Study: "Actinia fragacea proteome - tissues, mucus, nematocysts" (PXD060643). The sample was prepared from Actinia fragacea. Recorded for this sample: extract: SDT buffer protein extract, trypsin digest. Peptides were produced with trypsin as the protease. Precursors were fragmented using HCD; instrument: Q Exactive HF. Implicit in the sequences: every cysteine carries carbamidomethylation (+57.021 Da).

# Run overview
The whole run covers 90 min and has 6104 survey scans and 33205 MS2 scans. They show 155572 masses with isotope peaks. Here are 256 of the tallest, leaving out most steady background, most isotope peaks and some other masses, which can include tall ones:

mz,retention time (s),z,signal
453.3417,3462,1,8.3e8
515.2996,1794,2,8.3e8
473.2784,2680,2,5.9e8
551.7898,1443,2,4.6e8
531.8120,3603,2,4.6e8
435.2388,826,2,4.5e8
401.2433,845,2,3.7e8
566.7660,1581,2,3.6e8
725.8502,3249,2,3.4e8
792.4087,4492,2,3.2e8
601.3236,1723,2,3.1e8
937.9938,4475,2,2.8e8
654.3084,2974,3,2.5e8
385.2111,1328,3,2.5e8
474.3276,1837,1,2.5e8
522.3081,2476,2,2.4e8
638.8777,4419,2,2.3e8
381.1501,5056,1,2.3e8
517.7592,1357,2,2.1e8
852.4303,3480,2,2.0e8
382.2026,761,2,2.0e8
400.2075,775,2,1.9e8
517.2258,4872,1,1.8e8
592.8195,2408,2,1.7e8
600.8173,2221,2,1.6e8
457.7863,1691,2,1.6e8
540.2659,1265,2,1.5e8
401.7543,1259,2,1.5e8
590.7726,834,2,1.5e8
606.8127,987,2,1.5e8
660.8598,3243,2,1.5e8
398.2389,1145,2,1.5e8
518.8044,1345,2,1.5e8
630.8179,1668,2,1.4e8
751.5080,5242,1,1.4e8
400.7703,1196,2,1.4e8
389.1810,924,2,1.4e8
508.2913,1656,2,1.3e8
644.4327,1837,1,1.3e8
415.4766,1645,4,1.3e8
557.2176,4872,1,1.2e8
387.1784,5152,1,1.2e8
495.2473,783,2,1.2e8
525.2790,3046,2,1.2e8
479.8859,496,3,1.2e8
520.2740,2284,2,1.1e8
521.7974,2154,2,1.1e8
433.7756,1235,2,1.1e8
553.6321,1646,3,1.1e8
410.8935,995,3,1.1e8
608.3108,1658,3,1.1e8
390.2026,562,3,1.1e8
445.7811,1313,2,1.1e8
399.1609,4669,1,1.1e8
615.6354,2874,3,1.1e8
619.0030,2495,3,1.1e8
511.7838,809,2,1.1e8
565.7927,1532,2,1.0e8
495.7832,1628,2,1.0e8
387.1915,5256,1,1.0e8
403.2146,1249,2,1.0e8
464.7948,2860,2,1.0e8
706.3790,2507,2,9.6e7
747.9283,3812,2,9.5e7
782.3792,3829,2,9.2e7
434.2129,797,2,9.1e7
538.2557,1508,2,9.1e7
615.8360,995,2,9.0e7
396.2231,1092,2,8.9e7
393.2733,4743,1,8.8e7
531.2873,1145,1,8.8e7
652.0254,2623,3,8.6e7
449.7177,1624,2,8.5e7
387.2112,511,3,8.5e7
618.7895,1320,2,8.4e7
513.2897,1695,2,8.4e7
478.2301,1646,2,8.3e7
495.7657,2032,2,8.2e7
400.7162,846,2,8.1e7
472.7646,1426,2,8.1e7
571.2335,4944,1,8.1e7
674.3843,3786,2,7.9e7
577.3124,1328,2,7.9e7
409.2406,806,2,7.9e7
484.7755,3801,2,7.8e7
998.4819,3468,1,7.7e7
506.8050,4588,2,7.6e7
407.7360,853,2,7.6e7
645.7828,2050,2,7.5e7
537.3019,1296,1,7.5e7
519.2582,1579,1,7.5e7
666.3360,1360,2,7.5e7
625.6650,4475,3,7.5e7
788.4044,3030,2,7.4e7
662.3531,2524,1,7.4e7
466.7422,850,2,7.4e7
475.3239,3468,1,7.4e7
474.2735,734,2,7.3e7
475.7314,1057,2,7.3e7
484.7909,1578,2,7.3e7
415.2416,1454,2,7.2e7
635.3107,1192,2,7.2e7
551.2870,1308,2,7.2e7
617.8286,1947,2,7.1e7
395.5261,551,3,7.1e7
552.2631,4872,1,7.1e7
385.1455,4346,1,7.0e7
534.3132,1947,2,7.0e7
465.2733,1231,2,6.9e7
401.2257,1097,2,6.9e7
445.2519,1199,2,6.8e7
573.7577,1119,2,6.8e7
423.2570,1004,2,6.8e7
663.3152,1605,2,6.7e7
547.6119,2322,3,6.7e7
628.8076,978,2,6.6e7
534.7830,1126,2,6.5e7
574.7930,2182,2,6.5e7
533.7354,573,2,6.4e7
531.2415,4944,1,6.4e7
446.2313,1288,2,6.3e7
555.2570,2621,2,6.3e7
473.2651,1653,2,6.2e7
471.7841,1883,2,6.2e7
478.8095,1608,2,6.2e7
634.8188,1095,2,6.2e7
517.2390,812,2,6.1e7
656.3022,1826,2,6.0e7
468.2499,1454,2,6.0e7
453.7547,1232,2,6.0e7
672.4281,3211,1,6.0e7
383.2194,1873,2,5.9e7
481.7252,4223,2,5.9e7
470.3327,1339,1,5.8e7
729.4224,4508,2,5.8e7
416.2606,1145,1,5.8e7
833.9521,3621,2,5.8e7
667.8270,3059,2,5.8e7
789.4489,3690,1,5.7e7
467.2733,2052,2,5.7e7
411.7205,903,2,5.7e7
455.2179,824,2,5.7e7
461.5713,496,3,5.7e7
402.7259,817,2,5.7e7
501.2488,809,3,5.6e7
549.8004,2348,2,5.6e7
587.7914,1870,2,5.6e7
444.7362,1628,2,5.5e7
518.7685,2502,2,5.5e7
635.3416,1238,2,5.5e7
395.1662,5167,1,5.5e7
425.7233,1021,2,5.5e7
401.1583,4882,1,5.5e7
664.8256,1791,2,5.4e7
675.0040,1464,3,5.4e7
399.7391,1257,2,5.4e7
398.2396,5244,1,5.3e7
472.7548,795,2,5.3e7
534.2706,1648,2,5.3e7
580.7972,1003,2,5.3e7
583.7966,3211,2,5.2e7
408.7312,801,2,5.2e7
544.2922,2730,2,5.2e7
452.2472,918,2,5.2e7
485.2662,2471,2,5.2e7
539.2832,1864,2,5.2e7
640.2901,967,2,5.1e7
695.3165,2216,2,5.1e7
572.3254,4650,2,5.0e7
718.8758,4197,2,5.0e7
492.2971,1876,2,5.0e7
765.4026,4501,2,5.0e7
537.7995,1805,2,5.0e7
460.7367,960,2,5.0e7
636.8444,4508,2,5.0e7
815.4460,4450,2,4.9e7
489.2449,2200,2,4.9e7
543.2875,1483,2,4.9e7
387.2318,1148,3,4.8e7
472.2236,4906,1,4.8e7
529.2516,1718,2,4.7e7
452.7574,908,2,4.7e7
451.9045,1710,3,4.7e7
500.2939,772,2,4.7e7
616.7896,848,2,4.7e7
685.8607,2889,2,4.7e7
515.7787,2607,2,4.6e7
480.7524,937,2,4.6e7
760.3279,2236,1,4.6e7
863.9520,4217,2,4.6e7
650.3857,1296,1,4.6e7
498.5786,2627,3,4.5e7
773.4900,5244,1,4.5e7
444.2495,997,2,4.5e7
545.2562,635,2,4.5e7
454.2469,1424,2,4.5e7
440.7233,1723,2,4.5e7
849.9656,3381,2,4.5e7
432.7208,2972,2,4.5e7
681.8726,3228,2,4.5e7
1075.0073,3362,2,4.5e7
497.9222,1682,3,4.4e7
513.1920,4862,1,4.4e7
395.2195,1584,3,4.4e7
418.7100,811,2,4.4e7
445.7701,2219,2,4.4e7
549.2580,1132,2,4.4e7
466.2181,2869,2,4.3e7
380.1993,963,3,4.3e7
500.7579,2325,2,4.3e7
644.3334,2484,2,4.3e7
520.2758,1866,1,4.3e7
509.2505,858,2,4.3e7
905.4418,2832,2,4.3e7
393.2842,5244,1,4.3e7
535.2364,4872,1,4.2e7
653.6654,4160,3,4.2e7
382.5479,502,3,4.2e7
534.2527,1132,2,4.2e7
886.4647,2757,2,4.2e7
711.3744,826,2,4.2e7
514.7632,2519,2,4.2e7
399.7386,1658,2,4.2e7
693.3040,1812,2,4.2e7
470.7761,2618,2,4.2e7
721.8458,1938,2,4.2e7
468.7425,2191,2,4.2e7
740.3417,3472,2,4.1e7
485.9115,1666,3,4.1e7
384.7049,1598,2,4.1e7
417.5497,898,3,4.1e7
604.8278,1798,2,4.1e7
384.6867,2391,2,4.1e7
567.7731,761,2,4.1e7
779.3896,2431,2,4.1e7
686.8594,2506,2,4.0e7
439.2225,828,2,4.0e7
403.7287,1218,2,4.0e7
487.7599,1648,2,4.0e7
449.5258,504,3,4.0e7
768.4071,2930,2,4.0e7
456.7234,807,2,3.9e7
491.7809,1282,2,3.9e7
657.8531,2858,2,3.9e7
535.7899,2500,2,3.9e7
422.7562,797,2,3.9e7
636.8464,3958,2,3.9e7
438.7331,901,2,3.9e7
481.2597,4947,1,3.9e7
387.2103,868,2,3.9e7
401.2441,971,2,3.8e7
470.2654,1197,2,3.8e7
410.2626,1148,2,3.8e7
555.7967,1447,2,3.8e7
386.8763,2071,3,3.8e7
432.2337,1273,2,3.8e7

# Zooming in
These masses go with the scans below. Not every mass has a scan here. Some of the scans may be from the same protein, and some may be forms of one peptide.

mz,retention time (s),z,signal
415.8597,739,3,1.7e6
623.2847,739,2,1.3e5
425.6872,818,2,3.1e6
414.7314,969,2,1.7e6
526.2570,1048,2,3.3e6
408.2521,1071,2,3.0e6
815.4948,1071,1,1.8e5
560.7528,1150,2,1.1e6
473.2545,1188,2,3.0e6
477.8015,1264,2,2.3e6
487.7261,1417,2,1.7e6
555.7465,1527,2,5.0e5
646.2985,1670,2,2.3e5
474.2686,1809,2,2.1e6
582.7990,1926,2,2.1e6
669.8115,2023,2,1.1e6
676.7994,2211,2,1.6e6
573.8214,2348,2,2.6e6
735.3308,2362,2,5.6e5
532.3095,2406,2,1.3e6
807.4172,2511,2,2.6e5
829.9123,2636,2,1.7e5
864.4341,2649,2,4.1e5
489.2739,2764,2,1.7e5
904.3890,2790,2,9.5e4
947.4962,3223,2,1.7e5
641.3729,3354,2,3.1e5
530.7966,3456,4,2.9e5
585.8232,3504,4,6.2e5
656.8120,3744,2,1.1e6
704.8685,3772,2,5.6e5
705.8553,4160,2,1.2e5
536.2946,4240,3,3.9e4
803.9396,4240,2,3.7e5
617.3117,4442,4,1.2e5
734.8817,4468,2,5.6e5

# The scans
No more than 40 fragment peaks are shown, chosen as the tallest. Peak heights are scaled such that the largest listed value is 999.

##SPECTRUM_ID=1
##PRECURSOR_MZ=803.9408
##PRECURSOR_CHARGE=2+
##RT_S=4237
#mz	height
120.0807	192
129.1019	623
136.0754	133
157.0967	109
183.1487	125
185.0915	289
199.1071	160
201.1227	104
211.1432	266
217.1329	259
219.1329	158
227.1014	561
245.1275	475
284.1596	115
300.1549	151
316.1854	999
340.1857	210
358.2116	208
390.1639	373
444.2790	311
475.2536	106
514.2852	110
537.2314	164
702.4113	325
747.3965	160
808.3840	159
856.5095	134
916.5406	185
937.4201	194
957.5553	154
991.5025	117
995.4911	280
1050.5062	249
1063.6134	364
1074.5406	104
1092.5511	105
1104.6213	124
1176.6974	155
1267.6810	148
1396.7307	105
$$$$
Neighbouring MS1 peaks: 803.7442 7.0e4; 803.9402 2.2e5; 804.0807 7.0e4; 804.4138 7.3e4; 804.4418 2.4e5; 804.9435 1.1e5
Best candidate: GEPFIFTLGTGQVIK (confidence 90%)
Fragment assignments: 120.0807 is Imm-F, 129.1019 is y1-H2O, 702.4113 is y7, 916.5406 is y9, 1063.6134 is y10, 1176.6974 is y11

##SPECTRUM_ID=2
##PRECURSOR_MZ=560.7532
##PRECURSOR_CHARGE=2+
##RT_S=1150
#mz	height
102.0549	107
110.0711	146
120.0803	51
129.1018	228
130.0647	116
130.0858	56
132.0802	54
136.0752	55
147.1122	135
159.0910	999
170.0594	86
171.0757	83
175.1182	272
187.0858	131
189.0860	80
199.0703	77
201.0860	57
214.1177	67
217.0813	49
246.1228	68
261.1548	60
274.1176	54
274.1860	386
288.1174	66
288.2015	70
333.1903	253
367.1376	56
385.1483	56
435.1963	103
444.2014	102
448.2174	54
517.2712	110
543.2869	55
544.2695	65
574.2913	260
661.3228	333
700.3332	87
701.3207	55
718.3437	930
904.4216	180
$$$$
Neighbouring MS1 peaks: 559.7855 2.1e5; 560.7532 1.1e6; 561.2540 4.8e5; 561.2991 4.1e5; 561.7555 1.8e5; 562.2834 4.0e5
Best candidate: ESWGSGNEVR (confidence 99%)
Fragment assignments: 102.0549 is a1, 159.0910 is Imm-W, 175.1182 is y1, 189.0860 is a2, 199.0703 is b2-H2O, 217.0813 is b2, 246.1228 is internal SW-CO, 274.1176 is internal SW, 274.1860 is y2, 385.1483 is b3-H2O, 444.2014 is y8-NH3^2+, 517.2712 is y4, 574.2913 is y5, 661.3228 is y6, 700.3332 is y7-H2O, 701.3207 is y7-NH3, 718.3437 is y7, 904.4216 is y8

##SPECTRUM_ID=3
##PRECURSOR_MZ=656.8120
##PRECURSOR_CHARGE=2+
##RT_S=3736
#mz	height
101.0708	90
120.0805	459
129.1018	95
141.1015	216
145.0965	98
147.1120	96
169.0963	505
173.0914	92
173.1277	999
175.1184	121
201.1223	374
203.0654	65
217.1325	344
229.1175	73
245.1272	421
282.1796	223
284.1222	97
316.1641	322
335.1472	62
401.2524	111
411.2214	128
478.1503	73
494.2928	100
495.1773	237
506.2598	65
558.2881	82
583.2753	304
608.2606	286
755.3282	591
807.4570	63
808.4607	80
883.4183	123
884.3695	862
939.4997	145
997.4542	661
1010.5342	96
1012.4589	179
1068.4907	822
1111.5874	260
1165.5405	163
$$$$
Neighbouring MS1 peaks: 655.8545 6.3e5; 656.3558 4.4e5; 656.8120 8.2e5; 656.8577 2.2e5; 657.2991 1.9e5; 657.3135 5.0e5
Best candidate: FPALEFICCR (confidence 99%)
Fragment assignments: 120.0805 is Imm-F, 141.1015 is internal PA-CO, 169.0963 is internal PA, 175.1184 is y1, 217.1325 is a2, 245.1272 is b2, 282.1796 is internal PAL, 316.1641 is b3, 335.1472 is y2, 411.2214 is internal PALE, 478.1503 is y3-NH3, 495.1773 is y3, 558.2881 is b5, 583.2753 is y9^2+, 608.2606 is y4, 755.3282 is y5, 884.3695 is y6, 997.4542 is y7, 1068.4907 is y8, 1165.5405 is y9

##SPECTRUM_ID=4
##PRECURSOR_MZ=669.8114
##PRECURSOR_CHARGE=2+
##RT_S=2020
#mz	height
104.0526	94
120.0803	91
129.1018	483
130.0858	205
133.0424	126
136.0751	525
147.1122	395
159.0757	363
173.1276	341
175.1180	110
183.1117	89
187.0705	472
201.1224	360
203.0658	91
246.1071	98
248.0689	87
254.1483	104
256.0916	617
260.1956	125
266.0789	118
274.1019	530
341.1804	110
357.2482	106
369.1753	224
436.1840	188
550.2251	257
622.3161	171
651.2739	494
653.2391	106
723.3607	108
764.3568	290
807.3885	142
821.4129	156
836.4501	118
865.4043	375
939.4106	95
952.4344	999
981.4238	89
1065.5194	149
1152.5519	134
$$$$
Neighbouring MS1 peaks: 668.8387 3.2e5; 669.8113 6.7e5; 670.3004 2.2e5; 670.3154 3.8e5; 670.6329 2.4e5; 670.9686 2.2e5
Best candidate: DASLSTLTNCEK (confidence 99%)
Fragment assignments: 129.1018 is y1-H2O, 130.0858 is y1-NH3, 133.0424 is Imm-C(cam), 147.1122 is y1, 159.0757 is a2, 173.1276 is internal SL-CO, 183.1117 is internal SL-H2O, 187.0705 is b2, 201.1224 is internal SL, 246.1071 is a3, 256.0916 is b3-H2O, 274.1019 is b3, 369.1753 is b4-H2O, 436.1840 is y3, 550.2251 is y4, 651.2739 is y5, 764.3568 is y6, 865.4043 is y7, 952.4344 is y8, 1065.5194 is y9, 1152.5519 is y10

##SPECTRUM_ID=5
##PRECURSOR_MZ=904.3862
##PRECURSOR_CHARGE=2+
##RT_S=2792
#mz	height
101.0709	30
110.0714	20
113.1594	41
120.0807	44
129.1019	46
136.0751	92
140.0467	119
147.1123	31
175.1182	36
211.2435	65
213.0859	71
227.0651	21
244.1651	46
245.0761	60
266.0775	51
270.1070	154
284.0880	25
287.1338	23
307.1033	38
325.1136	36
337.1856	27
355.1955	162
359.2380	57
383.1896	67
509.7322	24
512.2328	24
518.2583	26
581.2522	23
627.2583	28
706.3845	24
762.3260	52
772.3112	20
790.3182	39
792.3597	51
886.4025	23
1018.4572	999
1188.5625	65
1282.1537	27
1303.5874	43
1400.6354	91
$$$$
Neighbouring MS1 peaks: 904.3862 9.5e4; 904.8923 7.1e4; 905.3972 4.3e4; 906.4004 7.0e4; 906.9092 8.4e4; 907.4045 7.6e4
Best candidate: EDYPDGIPECGTDALR (confidence 90%)
Fragment assignments: 136.0751 is Imm-Y, 175.1182 is y1, 213.0859 is internal PD, 227.0651 is b2-H2O, 245.0761 is b2, 270.1070 is internal PDG, 359.2380 is y3, 383.1896 is internal PDGI, 509.7322 is y9^2+, 762.3260 is a7, 772.3112 is b7-H2O, 790.3182 is b7, 792.3597 is y7, 1018.4572 is y9, 1188.5625 is y11, 1303.5874 is y12, 1400.6354 is y13

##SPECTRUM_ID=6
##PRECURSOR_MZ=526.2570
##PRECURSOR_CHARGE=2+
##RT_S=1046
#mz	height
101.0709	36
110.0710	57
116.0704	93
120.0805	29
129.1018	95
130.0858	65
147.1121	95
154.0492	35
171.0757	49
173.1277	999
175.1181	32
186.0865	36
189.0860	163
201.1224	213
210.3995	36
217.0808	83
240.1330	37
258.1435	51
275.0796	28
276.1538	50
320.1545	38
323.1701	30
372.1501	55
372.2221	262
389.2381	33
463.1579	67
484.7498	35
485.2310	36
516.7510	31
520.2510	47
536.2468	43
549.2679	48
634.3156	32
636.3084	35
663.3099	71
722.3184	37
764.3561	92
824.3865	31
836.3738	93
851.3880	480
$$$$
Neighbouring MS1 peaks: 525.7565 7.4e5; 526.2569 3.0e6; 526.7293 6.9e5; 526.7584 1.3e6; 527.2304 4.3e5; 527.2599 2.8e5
Best candidate: SLSTNCIEK (confidence 99%)
Fragment assignments: 129.1018 is y1-H2O, 130.0858 is y1-NH3, 147.1121 is y1, 171.0757 is internal ST-H2O, 173.1277 is a2, 189.0860 is internal ST, 201.1224 is b2, 258.1435 is y2-H2O, 275.0796 is internal NC, 276.1538 is y2, 389.2381 is y3, 463.1579 is internal STNC, 485.2310 is b5-H2O, 549.2679 is y4, 663.3099 is y5, 764.3561 is y6, 851.3880 is y7

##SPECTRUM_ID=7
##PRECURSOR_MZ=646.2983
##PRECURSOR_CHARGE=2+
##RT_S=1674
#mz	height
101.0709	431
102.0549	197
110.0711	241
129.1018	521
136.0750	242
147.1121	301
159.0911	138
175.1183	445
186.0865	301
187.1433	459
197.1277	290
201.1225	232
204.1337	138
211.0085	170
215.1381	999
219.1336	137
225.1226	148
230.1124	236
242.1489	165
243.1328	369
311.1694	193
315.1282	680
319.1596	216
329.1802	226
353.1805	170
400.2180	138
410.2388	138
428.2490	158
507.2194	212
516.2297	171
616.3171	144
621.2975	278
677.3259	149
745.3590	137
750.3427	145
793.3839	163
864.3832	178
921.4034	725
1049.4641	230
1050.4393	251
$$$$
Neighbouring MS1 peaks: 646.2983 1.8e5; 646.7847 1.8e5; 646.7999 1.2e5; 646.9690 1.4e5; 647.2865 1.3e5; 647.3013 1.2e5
Best candidate: ELQGNESLMDR (confidence 99%)
Fragment assignments: 101.0709 is Imm-Q, 102.0549 is a1, 175.1183 is y1, 215.1381 is a2, 225.1226 is b2-H2O, 243.1328 is b2, 353.1805 is b3-H2O, 516.2297 is y9-H2O^2+, 621.2975 is y5, 750.3427 is y6, 864.3832 is y7, 921.4034 is y8, 1049.4641 is y9

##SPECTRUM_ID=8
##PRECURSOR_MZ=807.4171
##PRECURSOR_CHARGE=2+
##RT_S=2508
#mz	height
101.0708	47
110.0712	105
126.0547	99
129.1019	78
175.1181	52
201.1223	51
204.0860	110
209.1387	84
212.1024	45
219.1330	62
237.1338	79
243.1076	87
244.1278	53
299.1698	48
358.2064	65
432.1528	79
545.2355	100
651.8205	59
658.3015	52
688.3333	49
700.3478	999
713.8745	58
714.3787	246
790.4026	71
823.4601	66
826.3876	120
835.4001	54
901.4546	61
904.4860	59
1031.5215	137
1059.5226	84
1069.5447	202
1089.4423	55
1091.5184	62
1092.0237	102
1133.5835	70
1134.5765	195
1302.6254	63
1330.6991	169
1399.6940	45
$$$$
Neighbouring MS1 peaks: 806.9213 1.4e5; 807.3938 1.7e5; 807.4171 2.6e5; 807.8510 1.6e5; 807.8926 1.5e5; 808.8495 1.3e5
Best candidate: ITPPSSPVFGGTPGSGR (confidence 90%)
Fragment assignments: 175.1181 is y1, 651.8205 is y14^2+, 688.3333 is y8, 700.3478 is y15^2+, 835.4001 is y9, 1031.5215 is y11, 1302.6254 is y14, 1399.6940 is y15

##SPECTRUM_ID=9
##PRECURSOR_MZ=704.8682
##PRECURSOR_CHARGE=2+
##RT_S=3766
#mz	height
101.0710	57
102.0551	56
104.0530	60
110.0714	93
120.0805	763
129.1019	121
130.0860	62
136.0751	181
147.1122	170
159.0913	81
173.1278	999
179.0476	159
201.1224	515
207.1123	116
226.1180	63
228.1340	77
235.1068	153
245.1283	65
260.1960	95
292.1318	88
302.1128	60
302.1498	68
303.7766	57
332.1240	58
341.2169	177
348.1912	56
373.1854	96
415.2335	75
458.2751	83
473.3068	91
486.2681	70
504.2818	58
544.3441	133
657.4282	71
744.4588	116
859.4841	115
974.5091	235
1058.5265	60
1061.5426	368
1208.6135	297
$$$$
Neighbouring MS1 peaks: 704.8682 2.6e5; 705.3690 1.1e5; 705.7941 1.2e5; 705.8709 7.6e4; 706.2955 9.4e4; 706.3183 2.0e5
Best candidate: SIFSDDSLANVIK (confidence 99%)
Fragment assignments: 120.0805 is Imm-F, 129.1019 is y1-H2O, 130.0860 is y1-NH3, 147.1122 is y1, 173.1278 is a2, 201.1224 is b2, 207.1123 is internal FS-CO, 235.1068 is internal FS, 260.1960 is y2, 348.1912 is b3, 473.3068 is y4, 544.3441 is y5, 657.4282 is y6, 744.4588 is y7, 859.4841 is y8, 974.5091 is y9, 1061.5426 is y10, 1208.6135 is y11

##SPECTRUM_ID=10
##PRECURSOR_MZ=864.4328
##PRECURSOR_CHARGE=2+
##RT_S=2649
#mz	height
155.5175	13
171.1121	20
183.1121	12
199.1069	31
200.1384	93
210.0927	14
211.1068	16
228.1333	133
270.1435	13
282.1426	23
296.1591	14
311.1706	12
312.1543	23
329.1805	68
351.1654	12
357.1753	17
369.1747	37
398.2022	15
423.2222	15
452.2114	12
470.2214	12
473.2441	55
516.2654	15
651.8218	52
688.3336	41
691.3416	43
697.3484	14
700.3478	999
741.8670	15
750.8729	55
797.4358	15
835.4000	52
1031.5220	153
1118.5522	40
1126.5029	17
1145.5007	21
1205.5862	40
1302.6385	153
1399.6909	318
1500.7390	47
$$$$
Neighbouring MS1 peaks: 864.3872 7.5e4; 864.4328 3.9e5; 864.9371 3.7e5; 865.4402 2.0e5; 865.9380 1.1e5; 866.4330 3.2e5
Against scan 8, the neutral mass is about 114.03 Da heavier. Shared peaks include scan 8's y8, y9, y11, y14, y14^2+, y15 and y15^2+.
Best candidate: NITPPSSPVFGGTPGSGR (confidence 99%)
Fragment assignments: 171.1121 is internal TP-CO, 199.1069 is internal TP, 200.1384 is a2, 211.1068 is b2-NH3, 228.1333 is b2, 282.1426 is internal PPS, 296.1591 is internal TPP, 311.1706 is b3-H2O, 312.1543 is b3-NH3, 329.1805 is b3, 369.1747 is internal PPSS, 473.2441 is y5, 516.2654 is y11^2+, 651.8218 is y14^2+, 688.3336 is y8, 691.3416 is y15-H2O^2+, 697.3484 is b7, 700.3478 is y15^2+, 741.8670 is y16-H2O^2+, 750.8729 is y16^2+, 835.4000 is y9, 1031.5220 is y11, 1118.5522 is y12, 1205.5862 is y13, 1302.6385 is y14, 1399.6909 is y15, 1500.7390 is y16

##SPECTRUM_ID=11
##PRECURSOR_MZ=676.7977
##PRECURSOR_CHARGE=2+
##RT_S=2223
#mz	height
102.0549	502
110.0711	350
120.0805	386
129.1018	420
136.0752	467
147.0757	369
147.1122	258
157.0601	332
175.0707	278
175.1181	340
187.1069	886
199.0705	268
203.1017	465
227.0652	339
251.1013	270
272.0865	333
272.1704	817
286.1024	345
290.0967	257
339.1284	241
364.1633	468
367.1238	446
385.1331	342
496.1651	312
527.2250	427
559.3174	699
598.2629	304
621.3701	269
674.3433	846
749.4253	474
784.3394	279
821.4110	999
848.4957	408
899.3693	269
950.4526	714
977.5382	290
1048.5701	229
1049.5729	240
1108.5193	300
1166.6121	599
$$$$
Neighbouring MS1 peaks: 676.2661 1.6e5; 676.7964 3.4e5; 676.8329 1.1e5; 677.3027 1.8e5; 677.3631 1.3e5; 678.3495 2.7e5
Best candidate: EDGTEFDSSIPR (confidence 99%)
Fragment assignments: 102.0549 is a1, 120.0805 is Imm-F, 175.1181 is y1, 227.0652 is b2-H2O, 272.0865 is internal DSS-H2O, 272.1704 is y2, 290.0967 is internal DSS, 385.1331 is b4-H2O, 559.3174 is y5, 674.3433 is y6, 821.4110 is y7, 950.4526 is y8, 1108.5193 is y10

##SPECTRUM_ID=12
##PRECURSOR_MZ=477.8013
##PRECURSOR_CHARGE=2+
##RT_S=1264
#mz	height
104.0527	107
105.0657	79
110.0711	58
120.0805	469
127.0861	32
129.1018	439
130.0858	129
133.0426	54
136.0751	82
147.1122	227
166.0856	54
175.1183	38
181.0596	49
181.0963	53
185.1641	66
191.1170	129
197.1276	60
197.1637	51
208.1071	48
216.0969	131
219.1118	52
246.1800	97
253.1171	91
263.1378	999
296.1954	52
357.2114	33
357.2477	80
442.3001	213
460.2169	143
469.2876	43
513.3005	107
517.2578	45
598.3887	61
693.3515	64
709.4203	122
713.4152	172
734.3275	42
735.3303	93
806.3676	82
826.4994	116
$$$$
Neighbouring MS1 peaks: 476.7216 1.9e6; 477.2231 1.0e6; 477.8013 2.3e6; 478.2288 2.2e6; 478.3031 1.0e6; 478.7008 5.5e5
Best candidate: KLDGVPVVK (confidence 99%)
Fragment assignments: 129.1018 is y1-H2O, 130.0858 is y1-NH3, 147.1122 is y1, 246.1800 is y2, 296.1954 is internal VPV, 357.2114 is b3, 442.3001 is y4, 469.2876 is precursor-NH3^2+, 513.3005 is b5, 598.3887 is y6, 709.4203 is b7, 713.4152 is y7, 826.4994 is y8

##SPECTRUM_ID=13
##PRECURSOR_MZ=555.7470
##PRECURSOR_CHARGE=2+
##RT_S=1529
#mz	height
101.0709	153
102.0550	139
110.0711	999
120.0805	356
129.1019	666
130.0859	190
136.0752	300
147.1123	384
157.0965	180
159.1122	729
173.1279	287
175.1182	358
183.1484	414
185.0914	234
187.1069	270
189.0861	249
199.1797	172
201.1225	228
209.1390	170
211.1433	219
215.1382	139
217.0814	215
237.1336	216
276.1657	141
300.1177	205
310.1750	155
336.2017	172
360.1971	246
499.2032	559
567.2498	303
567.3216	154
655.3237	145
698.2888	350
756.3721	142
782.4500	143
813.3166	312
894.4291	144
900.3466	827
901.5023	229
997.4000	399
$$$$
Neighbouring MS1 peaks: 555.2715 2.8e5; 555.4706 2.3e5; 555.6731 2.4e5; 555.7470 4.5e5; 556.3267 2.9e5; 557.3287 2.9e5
Best candidate: IPSDMGYGDR (confidence 99%)
Fragment assignments: 136.0752 is Imm-Y, 175.1182 is y1, 183.1484 is a2, 211.1433 is b2, 300.1177 is internal PSD, 499.2032 is y9^2+, 567.2498 is y5, 698.2888 is y6, 813.3166 is y7, 900.3466 is y8, 997.4000 is y9

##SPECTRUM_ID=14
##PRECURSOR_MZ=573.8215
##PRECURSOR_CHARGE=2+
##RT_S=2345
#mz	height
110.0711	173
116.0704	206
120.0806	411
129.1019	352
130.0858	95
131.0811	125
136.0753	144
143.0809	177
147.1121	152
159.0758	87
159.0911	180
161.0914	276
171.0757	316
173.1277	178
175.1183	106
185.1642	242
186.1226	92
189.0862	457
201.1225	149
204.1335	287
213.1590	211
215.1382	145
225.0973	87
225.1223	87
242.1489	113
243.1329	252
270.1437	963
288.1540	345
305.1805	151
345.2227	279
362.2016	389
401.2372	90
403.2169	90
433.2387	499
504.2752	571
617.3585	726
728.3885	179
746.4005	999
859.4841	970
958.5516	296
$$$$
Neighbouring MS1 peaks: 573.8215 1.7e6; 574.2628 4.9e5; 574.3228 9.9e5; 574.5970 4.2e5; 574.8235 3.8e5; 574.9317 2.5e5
Best candidate: STVLELAAGTGK (confidence 99%)
Fragment assignments: 129.1019 is y1-H2O, 130.0858 is y1-NH3, 131.0811 is internal GT-CO, 143.0809 is internal AA, 147.1121 is y1, 159.0758 is internal GT, 161.0914 is a2, 171.0757 is b2-H2O, 173.1277 is internal TV-CO, 185.1642 is internal VL-CO, 186.1226 is y2-H2O, 189.0862 is b2, 201.1225 is internal TV, 204.1335 is y2, 213.1590 is internal VL, 215.1382 is internal LE-CO, 225.1223 is internal LE-H2O, 243.1329 is internal LE, 270.1437 is b3-H2O, 288.1540 is b3, 305.1805 is y3, 362.2016 is y4, 401.2372 is b4, 433.2387 is y5, 504.2752 is y6, 617.3585 is y7, 728.3885 is y8-H2O, 746.4005 is y8, 859.4841 is y9, 958.5516 is y10

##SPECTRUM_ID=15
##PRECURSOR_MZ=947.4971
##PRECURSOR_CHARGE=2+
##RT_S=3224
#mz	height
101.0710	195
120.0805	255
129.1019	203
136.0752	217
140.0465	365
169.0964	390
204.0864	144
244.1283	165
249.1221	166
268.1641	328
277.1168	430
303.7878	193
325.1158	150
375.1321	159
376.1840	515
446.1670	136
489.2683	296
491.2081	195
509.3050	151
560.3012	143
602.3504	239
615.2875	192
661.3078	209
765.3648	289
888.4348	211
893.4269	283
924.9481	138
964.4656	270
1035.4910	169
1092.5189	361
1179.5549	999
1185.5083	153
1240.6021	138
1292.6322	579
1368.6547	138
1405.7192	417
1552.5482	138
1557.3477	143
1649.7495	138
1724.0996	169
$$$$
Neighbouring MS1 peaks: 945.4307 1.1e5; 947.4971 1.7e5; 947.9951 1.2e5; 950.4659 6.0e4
Best candidate: FEVILISGAAQGNTTSGTK (confidence 99%)
Fragment assignments: 101.0710 is Imm-Q, 120.0805 is Imm-F, 129.1019 is y1-H2O, 249.1221 is a2, 277.1168 is b2, 376.1840 is b3, 489.2683 is b4, 602.3504 is b5, 765.3648 is y8, 893.4269 is y9, 964.4656 is y10, 1035.4910 is y11, 1092.5189 is y12, 1179.5549 is y13, 1292.6322 is y14, 1405.7192 is y15

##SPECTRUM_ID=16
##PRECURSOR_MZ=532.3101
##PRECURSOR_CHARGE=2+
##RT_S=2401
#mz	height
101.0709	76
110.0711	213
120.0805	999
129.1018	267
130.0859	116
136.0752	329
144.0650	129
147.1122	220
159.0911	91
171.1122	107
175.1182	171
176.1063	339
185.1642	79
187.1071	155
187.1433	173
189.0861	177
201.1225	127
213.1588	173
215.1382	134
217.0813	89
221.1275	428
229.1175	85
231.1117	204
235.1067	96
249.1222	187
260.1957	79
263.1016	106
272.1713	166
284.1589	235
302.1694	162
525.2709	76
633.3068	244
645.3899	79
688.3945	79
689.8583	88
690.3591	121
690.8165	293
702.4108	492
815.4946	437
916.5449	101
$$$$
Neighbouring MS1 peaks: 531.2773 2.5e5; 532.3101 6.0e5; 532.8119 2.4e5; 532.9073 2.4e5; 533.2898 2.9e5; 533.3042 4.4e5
Best candidate: FTLGTGQVIK (confidence 99%)
Fragment assignments: 101.0709 is Imm-Q, 120.0805 is Imm-F, 129.1018 is y1-H2O, 130.0859 is y1-NH3, 147.1122 is y1, 171.1122 is internal LG, 185.1642 is internal VI-CO, 187.1433 is internal TL-CO, 213.1588 is internal VI, 215.1382 is internal TL, 221.1275 is a2, 231.1117 is b2-H2O, 249.1222 is b2, 260.1957 is y2, 645.3899 is y6, 702.4108 is y7, 815.4946 is y8, 916.5449 is y9

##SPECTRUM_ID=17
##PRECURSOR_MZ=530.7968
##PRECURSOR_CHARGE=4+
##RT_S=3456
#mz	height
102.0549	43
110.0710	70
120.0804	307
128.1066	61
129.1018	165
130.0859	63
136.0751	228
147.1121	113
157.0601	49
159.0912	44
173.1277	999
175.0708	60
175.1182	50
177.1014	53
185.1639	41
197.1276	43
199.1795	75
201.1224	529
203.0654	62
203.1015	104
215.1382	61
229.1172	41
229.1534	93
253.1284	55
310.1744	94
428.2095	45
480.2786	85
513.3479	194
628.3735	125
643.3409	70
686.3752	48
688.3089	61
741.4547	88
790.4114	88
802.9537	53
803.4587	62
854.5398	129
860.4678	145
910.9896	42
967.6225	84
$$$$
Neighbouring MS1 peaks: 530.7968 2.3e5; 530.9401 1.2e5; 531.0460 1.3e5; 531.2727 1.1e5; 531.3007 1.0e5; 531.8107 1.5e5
Best candidate: SLVTDGTDNHLILLDLRPK (confidence 99%)
Fragment assignments: 110.0710 is Imm-H, 129.1018 is y1-H2O, 130.0859 is y1-NH3, 147.1121 is y1, 173.1277 is a2, 201.1224 is b2, 229.1172 is internal LD, 513.3479 is y4, 628.3735 is y5, 741.4547 is y6, 802.9537 is y14^2+, 803.4587 is y14^2+ isotope, 854.5398 is y7, 860.4678 is y15^2+, 910.9896 is y16^2+, 967.6225 is y8

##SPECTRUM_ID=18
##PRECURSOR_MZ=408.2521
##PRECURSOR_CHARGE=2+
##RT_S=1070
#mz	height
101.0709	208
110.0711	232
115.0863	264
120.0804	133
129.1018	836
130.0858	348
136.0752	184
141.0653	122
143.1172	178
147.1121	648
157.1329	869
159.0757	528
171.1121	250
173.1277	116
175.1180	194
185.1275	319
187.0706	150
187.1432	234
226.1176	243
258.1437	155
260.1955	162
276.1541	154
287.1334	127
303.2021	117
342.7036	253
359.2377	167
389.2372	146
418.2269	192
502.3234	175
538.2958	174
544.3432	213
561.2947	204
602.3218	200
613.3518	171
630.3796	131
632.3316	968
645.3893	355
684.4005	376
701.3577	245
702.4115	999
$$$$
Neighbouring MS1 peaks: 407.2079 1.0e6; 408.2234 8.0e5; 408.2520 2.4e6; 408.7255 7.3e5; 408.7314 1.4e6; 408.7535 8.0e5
Compared with scan 16, the neutral mass is about 248.12 Da lighter. Shared peaks include that scan's y1, y2, y6 and y7.
Best candidate: LGTGQVIK (confidence 95%)
Fragment assignments: 101.0709 is Imm-Q, 129.1018 is y1-H2O, 130.0858 is y1-NH3, 143.1172 is a2, 147.1121 is y1, 171.1121 is b2, 260.1955 is y2, 287.1334 is internal TGQ, 342.7036 is y7-H2O^2+, 538.2958 is b6-H2O, 544.3432 is y5, 645.3893 is y6, 684.4005 is y7-H2O, 702.4115 is y7

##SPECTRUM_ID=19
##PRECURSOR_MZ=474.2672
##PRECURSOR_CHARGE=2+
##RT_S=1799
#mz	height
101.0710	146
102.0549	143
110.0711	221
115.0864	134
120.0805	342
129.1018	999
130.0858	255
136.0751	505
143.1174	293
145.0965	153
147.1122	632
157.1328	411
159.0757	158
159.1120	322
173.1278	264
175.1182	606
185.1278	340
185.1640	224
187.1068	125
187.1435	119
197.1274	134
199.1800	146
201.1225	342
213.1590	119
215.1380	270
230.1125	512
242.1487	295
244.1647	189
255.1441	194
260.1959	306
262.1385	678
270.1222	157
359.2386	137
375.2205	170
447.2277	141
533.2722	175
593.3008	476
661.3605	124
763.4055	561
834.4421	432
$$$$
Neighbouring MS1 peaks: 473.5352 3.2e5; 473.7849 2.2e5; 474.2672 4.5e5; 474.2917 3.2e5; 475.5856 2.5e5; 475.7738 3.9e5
Best candidate: IAGISAYPR (confidence 99%)
Fragment assignments: 136.0751 is Imm-Y, 157.1328 is a2, 175.1182 is y1, 185.1278 is b2, 242.1487 is b3, 255.1441 is y2-NH3, 593.3008 is y5, 763.4055 is y7, 834.4421 is y8

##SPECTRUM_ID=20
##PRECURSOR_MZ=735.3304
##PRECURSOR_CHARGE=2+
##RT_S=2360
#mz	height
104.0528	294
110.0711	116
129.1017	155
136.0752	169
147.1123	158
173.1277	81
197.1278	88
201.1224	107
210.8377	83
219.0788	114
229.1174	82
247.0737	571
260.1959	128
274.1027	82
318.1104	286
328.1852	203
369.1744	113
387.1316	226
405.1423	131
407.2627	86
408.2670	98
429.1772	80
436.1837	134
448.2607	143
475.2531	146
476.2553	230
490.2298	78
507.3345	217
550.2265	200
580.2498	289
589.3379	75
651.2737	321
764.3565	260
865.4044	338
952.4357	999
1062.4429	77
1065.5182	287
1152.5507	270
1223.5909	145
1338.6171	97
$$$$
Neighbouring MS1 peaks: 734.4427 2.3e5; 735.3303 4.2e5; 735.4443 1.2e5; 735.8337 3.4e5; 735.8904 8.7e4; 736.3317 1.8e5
Compared with scan 4, this peptide measures about 131.04 Da heavier. Recurring here: that scan's y3, y4, y5, y6, y7, y8, y9 and y10. Moved by the same mass: scan 4's b2 to 318.1104 (b3 here), b3 to 405.1423 (b4 here).
Best candidate: MDASLSTLTNCEK (confidence 99%)
Fragment assignments: 104.0528 is Imm-M, 129.1017 is y1-H2O, 147.1123 is y1, 173.1277 is internal SL-CO, 201.1224 is internal SL, 219.0788 is a2, 247.0737 is b2, 274.1027 is internal DAS, 318.1104 is b3, 387.1316 is b4-H2O, 405.1423 is b4, 436.1837 is y3, 550.2265 is y4, 651.2737 is y5, 764.3565 is y6, 865.4044 is y7, 952.4357 is y8, 1065.5182 is y9, 1152.5507 is y10, 1223.5909 is y11, 1338.6171 is y12

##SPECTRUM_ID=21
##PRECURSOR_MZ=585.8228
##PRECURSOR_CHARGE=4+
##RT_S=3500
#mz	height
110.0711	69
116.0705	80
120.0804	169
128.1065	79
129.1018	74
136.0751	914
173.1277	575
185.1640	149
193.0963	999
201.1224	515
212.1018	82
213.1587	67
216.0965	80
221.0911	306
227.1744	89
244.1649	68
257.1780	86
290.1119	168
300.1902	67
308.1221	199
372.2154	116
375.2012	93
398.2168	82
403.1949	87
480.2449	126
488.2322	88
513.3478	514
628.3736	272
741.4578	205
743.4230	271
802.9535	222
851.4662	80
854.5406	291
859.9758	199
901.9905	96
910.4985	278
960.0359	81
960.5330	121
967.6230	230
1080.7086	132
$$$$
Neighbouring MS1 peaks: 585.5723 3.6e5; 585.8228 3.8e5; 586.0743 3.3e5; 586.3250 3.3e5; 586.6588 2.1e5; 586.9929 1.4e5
Relative to scan 17, the neutral mass is about 220.10 Da heavier. Shared peaks include that scan's y4, y5, y6, y7, y8 and y14^2+.
Best candidate: GYSLVTDGTDNHLILLDLRPK (confidence 90%)
Fragment assignments: 110.0711 is Imm-H, 129.1018 is y1-H2O, 136.0751 is Imm-Y, 173.1277 is internal SL-CO, 185.1640 is internal LV-CO, 193.0963 is a2, 201.1224 is internal SL, 213.1587 is internal LV, 221.0911 is b2, 227.1744 is internal LI, 244.1649 is y2, 257.1780 is y4^2+, 290.1119 is b3-H2O, 300.1902 is internal SLV, 308.1221 is b3, 403.1949 is b4-H2O, 513.3478 is y4, 628.3736 is y5, 741.4578 is y6, 802.9535 is y14^2+, 851.4662 is y15-H2O^2+, 854.5406 is y7, 901.9905 is y16-H2O^2+, 960.5330 is y17^2+, 967.6230 is y8, 1080.7086 is y9

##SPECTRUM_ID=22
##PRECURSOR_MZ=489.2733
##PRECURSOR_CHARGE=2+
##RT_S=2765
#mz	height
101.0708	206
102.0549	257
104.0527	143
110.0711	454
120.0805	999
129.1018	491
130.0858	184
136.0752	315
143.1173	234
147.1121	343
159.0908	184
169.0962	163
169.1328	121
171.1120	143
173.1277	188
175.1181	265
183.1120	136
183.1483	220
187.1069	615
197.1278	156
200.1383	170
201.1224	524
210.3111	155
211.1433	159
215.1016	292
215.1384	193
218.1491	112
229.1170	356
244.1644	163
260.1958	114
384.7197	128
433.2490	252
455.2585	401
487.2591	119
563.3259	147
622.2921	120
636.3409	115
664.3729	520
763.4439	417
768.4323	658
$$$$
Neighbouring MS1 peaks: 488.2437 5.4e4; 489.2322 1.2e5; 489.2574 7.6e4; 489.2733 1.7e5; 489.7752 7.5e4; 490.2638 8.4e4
Best candidate: DVVTIQFR (confidence 70%)
Fragment assignments: 101.0708 is Imm-Q, 120.0805 is Imm-F, 175.1181 is y1, 187.1069 is a2, 215.1016 is b2, 563.3259 is y4, 664.3729 is y5, 763.4439 is y6

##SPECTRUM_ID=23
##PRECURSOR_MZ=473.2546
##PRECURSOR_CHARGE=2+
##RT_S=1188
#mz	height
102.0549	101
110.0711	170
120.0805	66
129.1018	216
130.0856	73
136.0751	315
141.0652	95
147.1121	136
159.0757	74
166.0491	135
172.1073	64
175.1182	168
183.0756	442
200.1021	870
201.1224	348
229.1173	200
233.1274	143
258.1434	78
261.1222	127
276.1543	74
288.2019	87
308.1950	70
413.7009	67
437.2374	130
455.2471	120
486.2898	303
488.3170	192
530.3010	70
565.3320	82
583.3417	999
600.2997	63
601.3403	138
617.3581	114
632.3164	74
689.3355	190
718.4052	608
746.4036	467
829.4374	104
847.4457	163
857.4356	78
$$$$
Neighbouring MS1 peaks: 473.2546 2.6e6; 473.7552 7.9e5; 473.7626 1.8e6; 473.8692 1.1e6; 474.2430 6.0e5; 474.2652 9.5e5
Best candidate: AQYPPIEK (confidence 99%)
Fragment assignments: 102.0549 is Imm-E, 129.1018 is y1-H2O, 130.0856 is y1-NH3, 136.0751 is Imm-Y, 147.1121 is y1, 172.1073 is a2, 183.0756 is b2-NH3, 200.1021 is b2, 233.1274 is internal YP-CO, 258.1434 is y2-H2O, 261.1222 is internal YP, 276.1543 is y2, 308.1950 is internal PPI, 437.2374 is internal PPIE, 486.2898 is y4, 565.3320 is y5-H2O, 583.3417 is y5, 746.4036 is y6, 857.4356 is y7-NH3

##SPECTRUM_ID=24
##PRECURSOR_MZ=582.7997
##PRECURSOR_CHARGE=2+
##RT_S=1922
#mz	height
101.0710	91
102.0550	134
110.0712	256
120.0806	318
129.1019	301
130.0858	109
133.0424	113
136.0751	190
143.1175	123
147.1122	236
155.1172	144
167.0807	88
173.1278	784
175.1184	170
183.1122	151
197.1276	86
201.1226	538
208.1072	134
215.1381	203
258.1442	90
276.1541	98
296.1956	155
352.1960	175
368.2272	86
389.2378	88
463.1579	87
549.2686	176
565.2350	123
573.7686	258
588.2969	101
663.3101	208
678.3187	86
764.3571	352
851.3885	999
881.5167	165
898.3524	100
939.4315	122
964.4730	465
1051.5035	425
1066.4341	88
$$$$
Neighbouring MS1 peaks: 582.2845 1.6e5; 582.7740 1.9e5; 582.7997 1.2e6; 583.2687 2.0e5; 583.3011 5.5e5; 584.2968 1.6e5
Relative to scan 6, this peptide measures about 113.09 Da heavier. Recurring here: that scan's y1, y2, y3, y4, y5, y6 and y7.
Best candidate: LSLSTNCIEK (confidence 99%)
Fragment assignments: 102.0550 is Imm-E, 129.1019 is y1-H2O, 130.0858 is y1-NH3, 133.0424 is Imm-C(cam), 147.1122 is y1, 173.1278 is a2, 183.1122 is b2-H2O, 201.1226 is b2, 258.1442 is y2-H2O, 276.1541 is y2, 296.1956 is b3-H2O, 389.2378 is y3, 463.1579 is internal STNC, 549.2686 is y4, 663.3101 is y5, 764.3571 is y6, 851.3885 is y7, 964.4730 is y8, 1051.5035 is y9

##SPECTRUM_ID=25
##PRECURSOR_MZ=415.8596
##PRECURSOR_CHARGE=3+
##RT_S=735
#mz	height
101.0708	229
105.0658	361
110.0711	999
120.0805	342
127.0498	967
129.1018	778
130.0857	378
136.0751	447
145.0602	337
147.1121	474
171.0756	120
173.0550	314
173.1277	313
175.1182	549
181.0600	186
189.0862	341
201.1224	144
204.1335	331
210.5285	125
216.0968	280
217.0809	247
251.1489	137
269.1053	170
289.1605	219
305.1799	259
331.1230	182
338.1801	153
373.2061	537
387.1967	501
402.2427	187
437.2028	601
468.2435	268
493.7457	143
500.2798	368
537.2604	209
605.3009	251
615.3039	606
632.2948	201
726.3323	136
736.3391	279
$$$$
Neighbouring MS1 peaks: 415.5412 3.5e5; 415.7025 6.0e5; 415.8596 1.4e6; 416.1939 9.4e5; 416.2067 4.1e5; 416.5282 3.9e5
Best candidate: GDSLHMHYTGK (confidence 99%)
Fragment assignments: 110.0711 is Imm-H, 129.1018 is y1-H2O, 130.0857 is y1-NH3, 136.0751 is Imm-Y, 145.0602 is a2, 147.1121 is y1, 173.0550 is b2, 204.1335 is y2, 305.1799 is y3, 338.1801 is internal SLH, 437.2028 is y7^2+, 468.2435 is y4, 493.7457 is y8^2+, 537.2604 is y9^2+, 605.3009 is y5, 736.3391 is y6

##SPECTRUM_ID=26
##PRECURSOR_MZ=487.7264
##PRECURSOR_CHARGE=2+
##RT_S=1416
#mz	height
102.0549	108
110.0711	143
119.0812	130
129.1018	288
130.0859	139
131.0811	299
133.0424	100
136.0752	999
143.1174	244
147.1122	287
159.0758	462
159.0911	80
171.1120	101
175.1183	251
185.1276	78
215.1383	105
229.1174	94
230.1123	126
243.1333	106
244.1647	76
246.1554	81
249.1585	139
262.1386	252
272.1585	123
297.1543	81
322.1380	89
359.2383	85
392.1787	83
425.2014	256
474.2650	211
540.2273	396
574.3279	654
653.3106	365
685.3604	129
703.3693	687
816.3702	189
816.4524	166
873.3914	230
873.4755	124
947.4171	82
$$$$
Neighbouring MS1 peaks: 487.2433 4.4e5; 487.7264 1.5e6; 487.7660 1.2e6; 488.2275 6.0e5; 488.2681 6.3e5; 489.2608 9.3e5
Best candidate: TGYIDYDK (confidence 99%)
Fragment assignments: 129.1018 is y1-H2O, 130.0859 is y1-NH3, 131.0811 is a2, 136.0752 is Imm-Y, 147.1122 is y1, 159.0758 is b2, 229.1174 is internal ID, 262.1386 is y2, 322.1380 is b3, 392.1787 is internal YID, 425.2014 is y3, 540.2273 is y4, 653.3106 is y5, 816.3702 is y6, 873.3914 is y7

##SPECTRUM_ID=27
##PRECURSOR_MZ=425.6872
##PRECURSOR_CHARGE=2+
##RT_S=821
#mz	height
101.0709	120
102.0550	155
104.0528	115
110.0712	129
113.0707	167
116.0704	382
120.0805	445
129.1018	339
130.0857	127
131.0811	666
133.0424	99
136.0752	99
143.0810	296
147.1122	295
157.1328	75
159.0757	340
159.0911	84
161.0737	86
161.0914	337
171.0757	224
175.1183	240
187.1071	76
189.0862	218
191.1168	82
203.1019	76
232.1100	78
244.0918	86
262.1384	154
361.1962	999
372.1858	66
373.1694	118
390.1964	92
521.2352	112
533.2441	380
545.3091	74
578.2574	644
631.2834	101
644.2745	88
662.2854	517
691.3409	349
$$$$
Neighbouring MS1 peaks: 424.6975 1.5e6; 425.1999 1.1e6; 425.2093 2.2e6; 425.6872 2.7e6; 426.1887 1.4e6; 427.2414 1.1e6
Best candidate: STEGDWR (confidence 95%)
Fragment assignments: 102.0550 is Imm-E, 159.0911 is Imm-W, 161.0914 is a2, 171.0757 is b2-H2O, 175.1183 is y1, 189.0862 is b2, 361.1962 is y2, 373.1694 is y6-H2O^2+, 533.2441 is y4, 644.2745 is y5-H2O, 662.2854 is y5

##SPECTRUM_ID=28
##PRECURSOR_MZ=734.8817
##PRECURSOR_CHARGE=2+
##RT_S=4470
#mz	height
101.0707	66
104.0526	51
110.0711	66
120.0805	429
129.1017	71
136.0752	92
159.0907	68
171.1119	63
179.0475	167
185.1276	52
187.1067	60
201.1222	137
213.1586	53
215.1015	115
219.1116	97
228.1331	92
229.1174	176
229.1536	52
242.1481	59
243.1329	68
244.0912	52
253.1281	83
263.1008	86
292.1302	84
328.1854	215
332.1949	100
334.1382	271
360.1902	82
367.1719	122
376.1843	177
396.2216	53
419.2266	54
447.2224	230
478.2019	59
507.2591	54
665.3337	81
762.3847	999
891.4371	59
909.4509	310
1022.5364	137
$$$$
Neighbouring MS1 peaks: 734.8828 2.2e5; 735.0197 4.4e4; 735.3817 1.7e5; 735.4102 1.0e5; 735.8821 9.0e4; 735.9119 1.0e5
Best candidate: IDFALFPGLQGGPH (confidence 99%)
Fragment assignments: 101.0707 is Imm-Q, 110.0711 is Imm-H, 120.0805 is Imm-F, 171.1119 is internal GL, 185.1276 is internal AL, 201.1222 is a2, 219.1116 is internal FA, 229.1174 is b2, 242.1481 is internal LQ, 253.1281 is y2, 263.1008 is internal DF, 332.1949 is internal FAL, 334.1382 is internal DFA, 367.1719 is y4, 376.1843 is b3, 396.2216 is internal PGLQ, 419.2266 is a4, 447.2224 is b4, 478.2019 is y5-NH3, 665.3337 is y7, 762.3847 is y8, 909.4509 is y9, 1022.5364 is y10

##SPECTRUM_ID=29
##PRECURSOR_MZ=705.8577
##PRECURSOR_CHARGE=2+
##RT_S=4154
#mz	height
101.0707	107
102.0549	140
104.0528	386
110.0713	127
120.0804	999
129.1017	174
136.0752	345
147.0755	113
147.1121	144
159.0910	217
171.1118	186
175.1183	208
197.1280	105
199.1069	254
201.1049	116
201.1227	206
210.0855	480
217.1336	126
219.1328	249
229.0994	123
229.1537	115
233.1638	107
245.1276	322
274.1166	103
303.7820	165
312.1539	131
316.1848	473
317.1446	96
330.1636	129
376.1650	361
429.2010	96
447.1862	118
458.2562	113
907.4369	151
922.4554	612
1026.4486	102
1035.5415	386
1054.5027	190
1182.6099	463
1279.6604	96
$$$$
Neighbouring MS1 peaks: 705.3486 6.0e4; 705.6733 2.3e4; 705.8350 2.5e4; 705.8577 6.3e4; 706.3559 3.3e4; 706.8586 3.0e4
Best candidate: MPFITEELFQR (confidence 99%)
Fragment assignments: 101.0707 is Imm-Q, 102.0549 is Imm-E, 104.0528 is Imm-M, 120.0804 is Imm-F, 175.1183 is y1, 201.1049 is a2, 217.1336 is internal PF-CO, 229.0994 is b2, 245.1276 is internal PF, 376.1650 is b3, 922.4554 is y7, 1035.5415 is y8, 1182.6099 is y9, 1279.6604 is y10

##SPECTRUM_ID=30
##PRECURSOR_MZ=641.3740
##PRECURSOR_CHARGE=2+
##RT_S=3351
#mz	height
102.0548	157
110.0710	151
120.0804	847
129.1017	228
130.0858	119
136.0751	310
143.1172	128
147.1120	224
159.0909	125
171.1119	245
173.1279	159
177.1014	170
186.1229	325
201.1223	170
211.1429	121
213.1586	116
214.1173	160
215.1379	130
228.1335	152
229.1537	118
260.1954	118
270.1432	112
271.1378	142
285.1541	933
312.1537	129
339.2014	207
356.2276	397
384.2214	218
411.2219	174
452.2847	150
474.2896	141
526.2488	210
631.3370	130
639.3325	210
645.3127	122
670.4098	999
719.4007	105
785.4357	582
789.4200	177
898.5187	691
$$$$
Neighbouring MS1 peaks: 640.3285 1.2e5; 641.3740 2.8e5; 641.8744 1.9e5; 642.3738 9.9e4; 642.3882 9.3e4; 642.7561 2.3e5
Best candidate: LGNVIDPVDVIK (confidence 99%)
Fragment assignments: 129.1017 is y1-H2O, 130.0858 is y1-NH3, 143.1172 is a2, 147.1120 is y1, 171.1119 is b2, 186.1229 is internal NV-CO, 213.1586 is internal VI, 214.1173 is internal NV, 260.1954 is y2, 271.1378 is internal GNV, 285.1541 is b3, 312.1537 is internal DPV, 356.2276 is a4, 384.2214 is b4, 411.2219 is internal PVDV, 474.2896 is y4, 670.4098 is y6, 785.4357 is y7, 898.5187 is y8

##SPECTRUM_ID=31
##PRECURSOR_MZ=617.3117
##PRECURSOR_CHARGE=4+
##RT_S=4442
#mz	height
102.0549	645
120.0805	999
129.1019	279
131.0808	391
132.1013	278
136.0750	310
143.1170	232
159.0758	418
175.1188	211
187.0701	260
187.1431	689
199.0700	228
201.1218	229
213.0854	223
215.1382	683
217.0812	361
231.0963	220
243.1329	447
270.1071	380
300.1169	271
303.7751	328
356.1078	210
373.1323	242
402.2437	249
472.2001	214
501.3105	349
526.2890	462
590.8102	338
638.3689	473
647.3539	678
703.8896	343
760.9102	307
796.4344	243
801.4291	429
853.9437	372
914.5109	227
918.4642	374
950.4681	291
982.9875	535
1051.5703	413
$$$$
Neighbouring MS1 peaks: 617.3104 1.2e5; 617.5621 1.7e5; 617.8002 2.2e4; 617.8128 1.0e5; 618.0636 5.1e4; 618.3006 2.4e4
Best candidate: ASETLEEDANLLEHLYHVINR (confidence 99%)
Fragment assignments: 102.0549 is Imm-E, 131.0808 is a2, 136.0750 is Imm-Y, 159.0758 is b2, 175.1188 is y1, 187.0701 is internal DA, 187.1431 is internal TL-CO, 199.0700 is internal SE-H2O, 213.0854 is internal ET-H2O, 215.1382 is internal TL, 217.0812 is internal SE, 231.0963 is internal ET, 243.1329 is internal LE, 270.1071 is b3-H2O, 402.2437 is y3, 501.3105 is y4, 526.2890 is y8^2+, 590.8102 is y9^2+, 638.3689 is y5, 647.3539 is y10^2+, 703.8896 is y11^2+, 760.9102 is y12^2+, 796.4344 is y13^2+, 801.4291 is y6, 853.9437 is y14^2+, 914.5109 is y7, 918.4642 is y15^2+, 982.9875 is y16^2+, 1051.5703 is y8

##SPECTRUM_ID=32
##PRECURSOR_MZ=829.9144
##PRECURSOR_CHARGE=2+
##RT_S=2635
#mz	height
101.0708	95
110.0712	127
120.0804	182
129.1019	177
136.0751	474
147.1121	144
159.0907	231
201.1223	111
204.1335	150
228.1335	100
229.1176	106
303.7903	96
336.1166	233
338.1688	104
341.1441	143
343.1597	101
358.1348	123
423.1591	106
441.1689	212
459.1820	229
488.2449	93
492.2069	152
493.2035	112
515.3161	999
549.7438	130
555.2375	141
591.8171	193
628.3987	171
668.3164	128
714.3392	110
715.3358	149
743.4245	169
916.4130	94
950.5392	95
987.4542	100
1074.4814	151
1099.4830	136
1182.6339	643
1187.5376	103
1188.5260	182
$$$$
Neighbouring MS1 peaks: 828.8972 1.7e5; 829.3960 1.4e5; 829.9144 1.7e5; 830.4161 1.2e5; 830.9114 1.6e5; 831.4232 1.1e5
Best candidate: GSSSGTPDQVDIPTLGK (confidence 90%)
Fragment assignments: 101.0708 is Imm-Q, 129.1019 is y1-H2O, 147.1121 is y1, 204.1335 is y2, 341.1441 is internal PDQ, 343.1597 is internal DQV, 358.1348 is b5-H2O, 459.1820 is b6-H2O, 515.3161 is y5, 555.2375 is internal PDQVD, 591.8171 is y11^2+, 628.3987 is y6, 743.4245 is y7, 1182.6339 is y11

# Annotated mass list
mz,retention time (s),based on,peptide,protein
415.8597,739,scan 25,GDSLHMHYTGK,peptidylprolyl isomerase (A0A6P8HEJ7)
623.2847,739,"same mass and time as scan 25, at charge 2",GDSLHMHYTGK,peptidylprolyl isomerase (A0A6P8HEJ7)
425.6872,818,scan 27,STEGDWR,Dynein axonemal light chain 1 (A0A6P8I1M7)
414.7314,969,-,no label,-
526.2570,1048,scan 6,SLSTNCIEK,Dynein axonemal light chain 1 (A0A6P8I1M7)
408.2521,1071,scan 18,LGTGQVIK,peptidylprolyl isomerase (A0A6P8HEJ7)
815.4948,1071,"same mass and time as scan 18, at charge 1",LGTGQVIK,peptidylprolyl isomerase (A0A6P8HEJ7)
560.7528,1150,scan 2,ESWGSGNEVR,Lamin-A-like isoform X2 (A0A6P8IXY5)
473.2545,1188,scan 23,AQYPPIEK,Dynein axonemal light chain 1 (A0A6P8I1M7)
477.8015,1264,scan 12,KLDGVPVVK,Dynein axonemal light chain 1 (A0A6P8I1M7)
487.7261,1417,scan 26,TGYIDYDK,Serine hydroxymethyltransferase (A0A6P8HQA2)
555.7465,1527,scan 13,IPSDMGYGDR,peptidylprolyl isomerase (A0A6P8HEJ7)
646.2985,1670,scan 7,ELQGNESLMDR,Valine--tRNA ligase (A0A6P8IFF6)
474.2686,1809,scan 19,IAGISAYPR,Serine hydroxymethyltransferase (A0A6P8HQA2)
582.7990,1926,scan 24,LSLSTNCIEK,Dynein axonemal light chain 1 (A0A6P8I1M7)
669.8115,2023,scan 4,DASLSTLTNCEK,Dynein axonemal light chain 1 (A0A6P8I1M7)
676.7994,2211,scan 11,EDGTEFDSSIPR,peptidylprolyl isomerase (A0A6P8HEJ7)
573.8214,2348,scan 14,STVLELAAGTGK,Uncharacterized methyltransferase C25B8.09-like (A0A6P8J3D6)
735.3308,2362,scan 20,MDASLSTLTNCEK,Dynein axonemal light chain 1 (A0A6P8I1M7)
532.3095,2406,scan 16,FTLGTGQVIK,peptidylprolyl isomerase (A0A6P8HEJ7)
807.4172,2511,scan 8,ITPPSSPVFGGTPGSGR,Lamin-A-like isoform X2 (A0A6P8IXY5)
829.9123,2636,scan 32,GSSSGTPDQVDIPTLGK,Probable quinone oxidoreductase (A0A6P8HZU0)
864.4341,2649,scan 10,NITPPSSPVFGGTPGSGR,Lamin-A-like isoform X2 (A0A6P8IXY5)
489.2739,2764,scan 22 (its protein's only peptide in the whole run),DVVTIQFR (uncertain),"Copine-8-like isoform X1 (A0A6P8IHQ0), if the peptide is right (rests on one peptide)"
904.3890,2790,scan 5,EDYPDGIPECGTDALR,Valine--tRNA ligase (A0A6P8IFF6)
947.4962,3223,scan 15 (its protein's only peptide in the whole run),FEVILISGAAQGNTTSGTK,Kinesin-like protein 6 (A0A6P8HHG7) (rests on one peptide)
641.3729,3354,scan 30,LGNVIDPVDVIK,Valine--tRNA ligase (A0A6P8IFF6)
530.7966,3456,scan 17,SLVTDGTDNHLILLDLRPK,Serine hydroxymethyltransferase (A0A6P8HQA2)
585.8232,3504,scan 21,GYSLVTDGTDNHLILLDLRPK,Serine hydroxymethyltransferase (A0A6P8HQA2)
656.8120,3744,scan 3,FPALEFICCR,Uncharacterized methyltransferase C25B8.09-like (A0A6P8J3D6)
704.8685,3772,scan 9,SIFSDDSLANVIK,Valine--tRNA ligase (A0A6P8IFF6)
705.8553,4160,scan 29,MPFITEELFQR,Valine--tRNA ligase (A0A6P8IFF6)
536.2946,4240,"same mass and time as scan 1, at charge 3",GEPFIFTLGTGQVIK,peptidylprolyl isomerase (A0A6P8HEJ7)
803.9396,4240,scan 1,GEPFIFTLGTGQVIK,peptidylprolyl isomerase (A0A6P8HEJ7)
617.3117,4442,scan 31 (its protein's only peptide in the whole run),ASETLEEDANLLEHLYHVINR,Uncharacterized protein LOC116293699 (A0A6P8HKW3) (rests on one peptide)
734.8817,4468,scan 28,IDFALFPGLQGGPH,Serine hydroxymethyltransferase (A0A6P8HQA2)

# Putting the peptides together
- Scans 1, 11, 13, 16, 18 and 25: 6 peptides of peptidylprolyl isomerase (LOC116288405, A0A6P8HEJ7, Actinia tenebrosa). These scans cover residues 49-59, 61-87 and 106-115 of its 144 residues.
- Scans 2, 8 and 10: 3 peptides of Lamin-A-like isoform X2 (LOC116306100, A0A6P8IXY5, Actinia tenebrosa). These scans cover residues 396-413 and 518-527 of its 573 residues.
- Scans 3 and 14: 2 peptides of Uncharacterized methyltransferase C25B8.09-like (LOC116307930, A0A6P8J3D6, Actinia tenebrosa). These scans cover residues 46-57 and 90-99 of its 272 residues.
- Scans 4, 6, 12, 20, 23, 24 and 27: 7 peptides of Dynein axonemal light chain 1 (LOC116297538, A0A6P8I1M7, Actinia tenebrosa). These scans cover residues 32-62, 157-163 and 175-183 of its 192 residues.
- Scans 5, 7, 9, 29 and 30: 5 peptides of Valine--tRNA ligase (LOC116300703, A0A6P8IFF6, Actinia tenebrosa). These scans cover residues 702-713, 743-758, 810-820, 899-909 and 969-981 of its 1096 residues.
- Scans 17, 19, 21, 26 and 28: 5 peptides of Serine hydroxymethyltransferase (LOC116294984, A0A6P8HQA2, Actinia tenebrosa). These scans cover residues 171-178, 192-200, 284-297 and 338-358 of its 473 residues.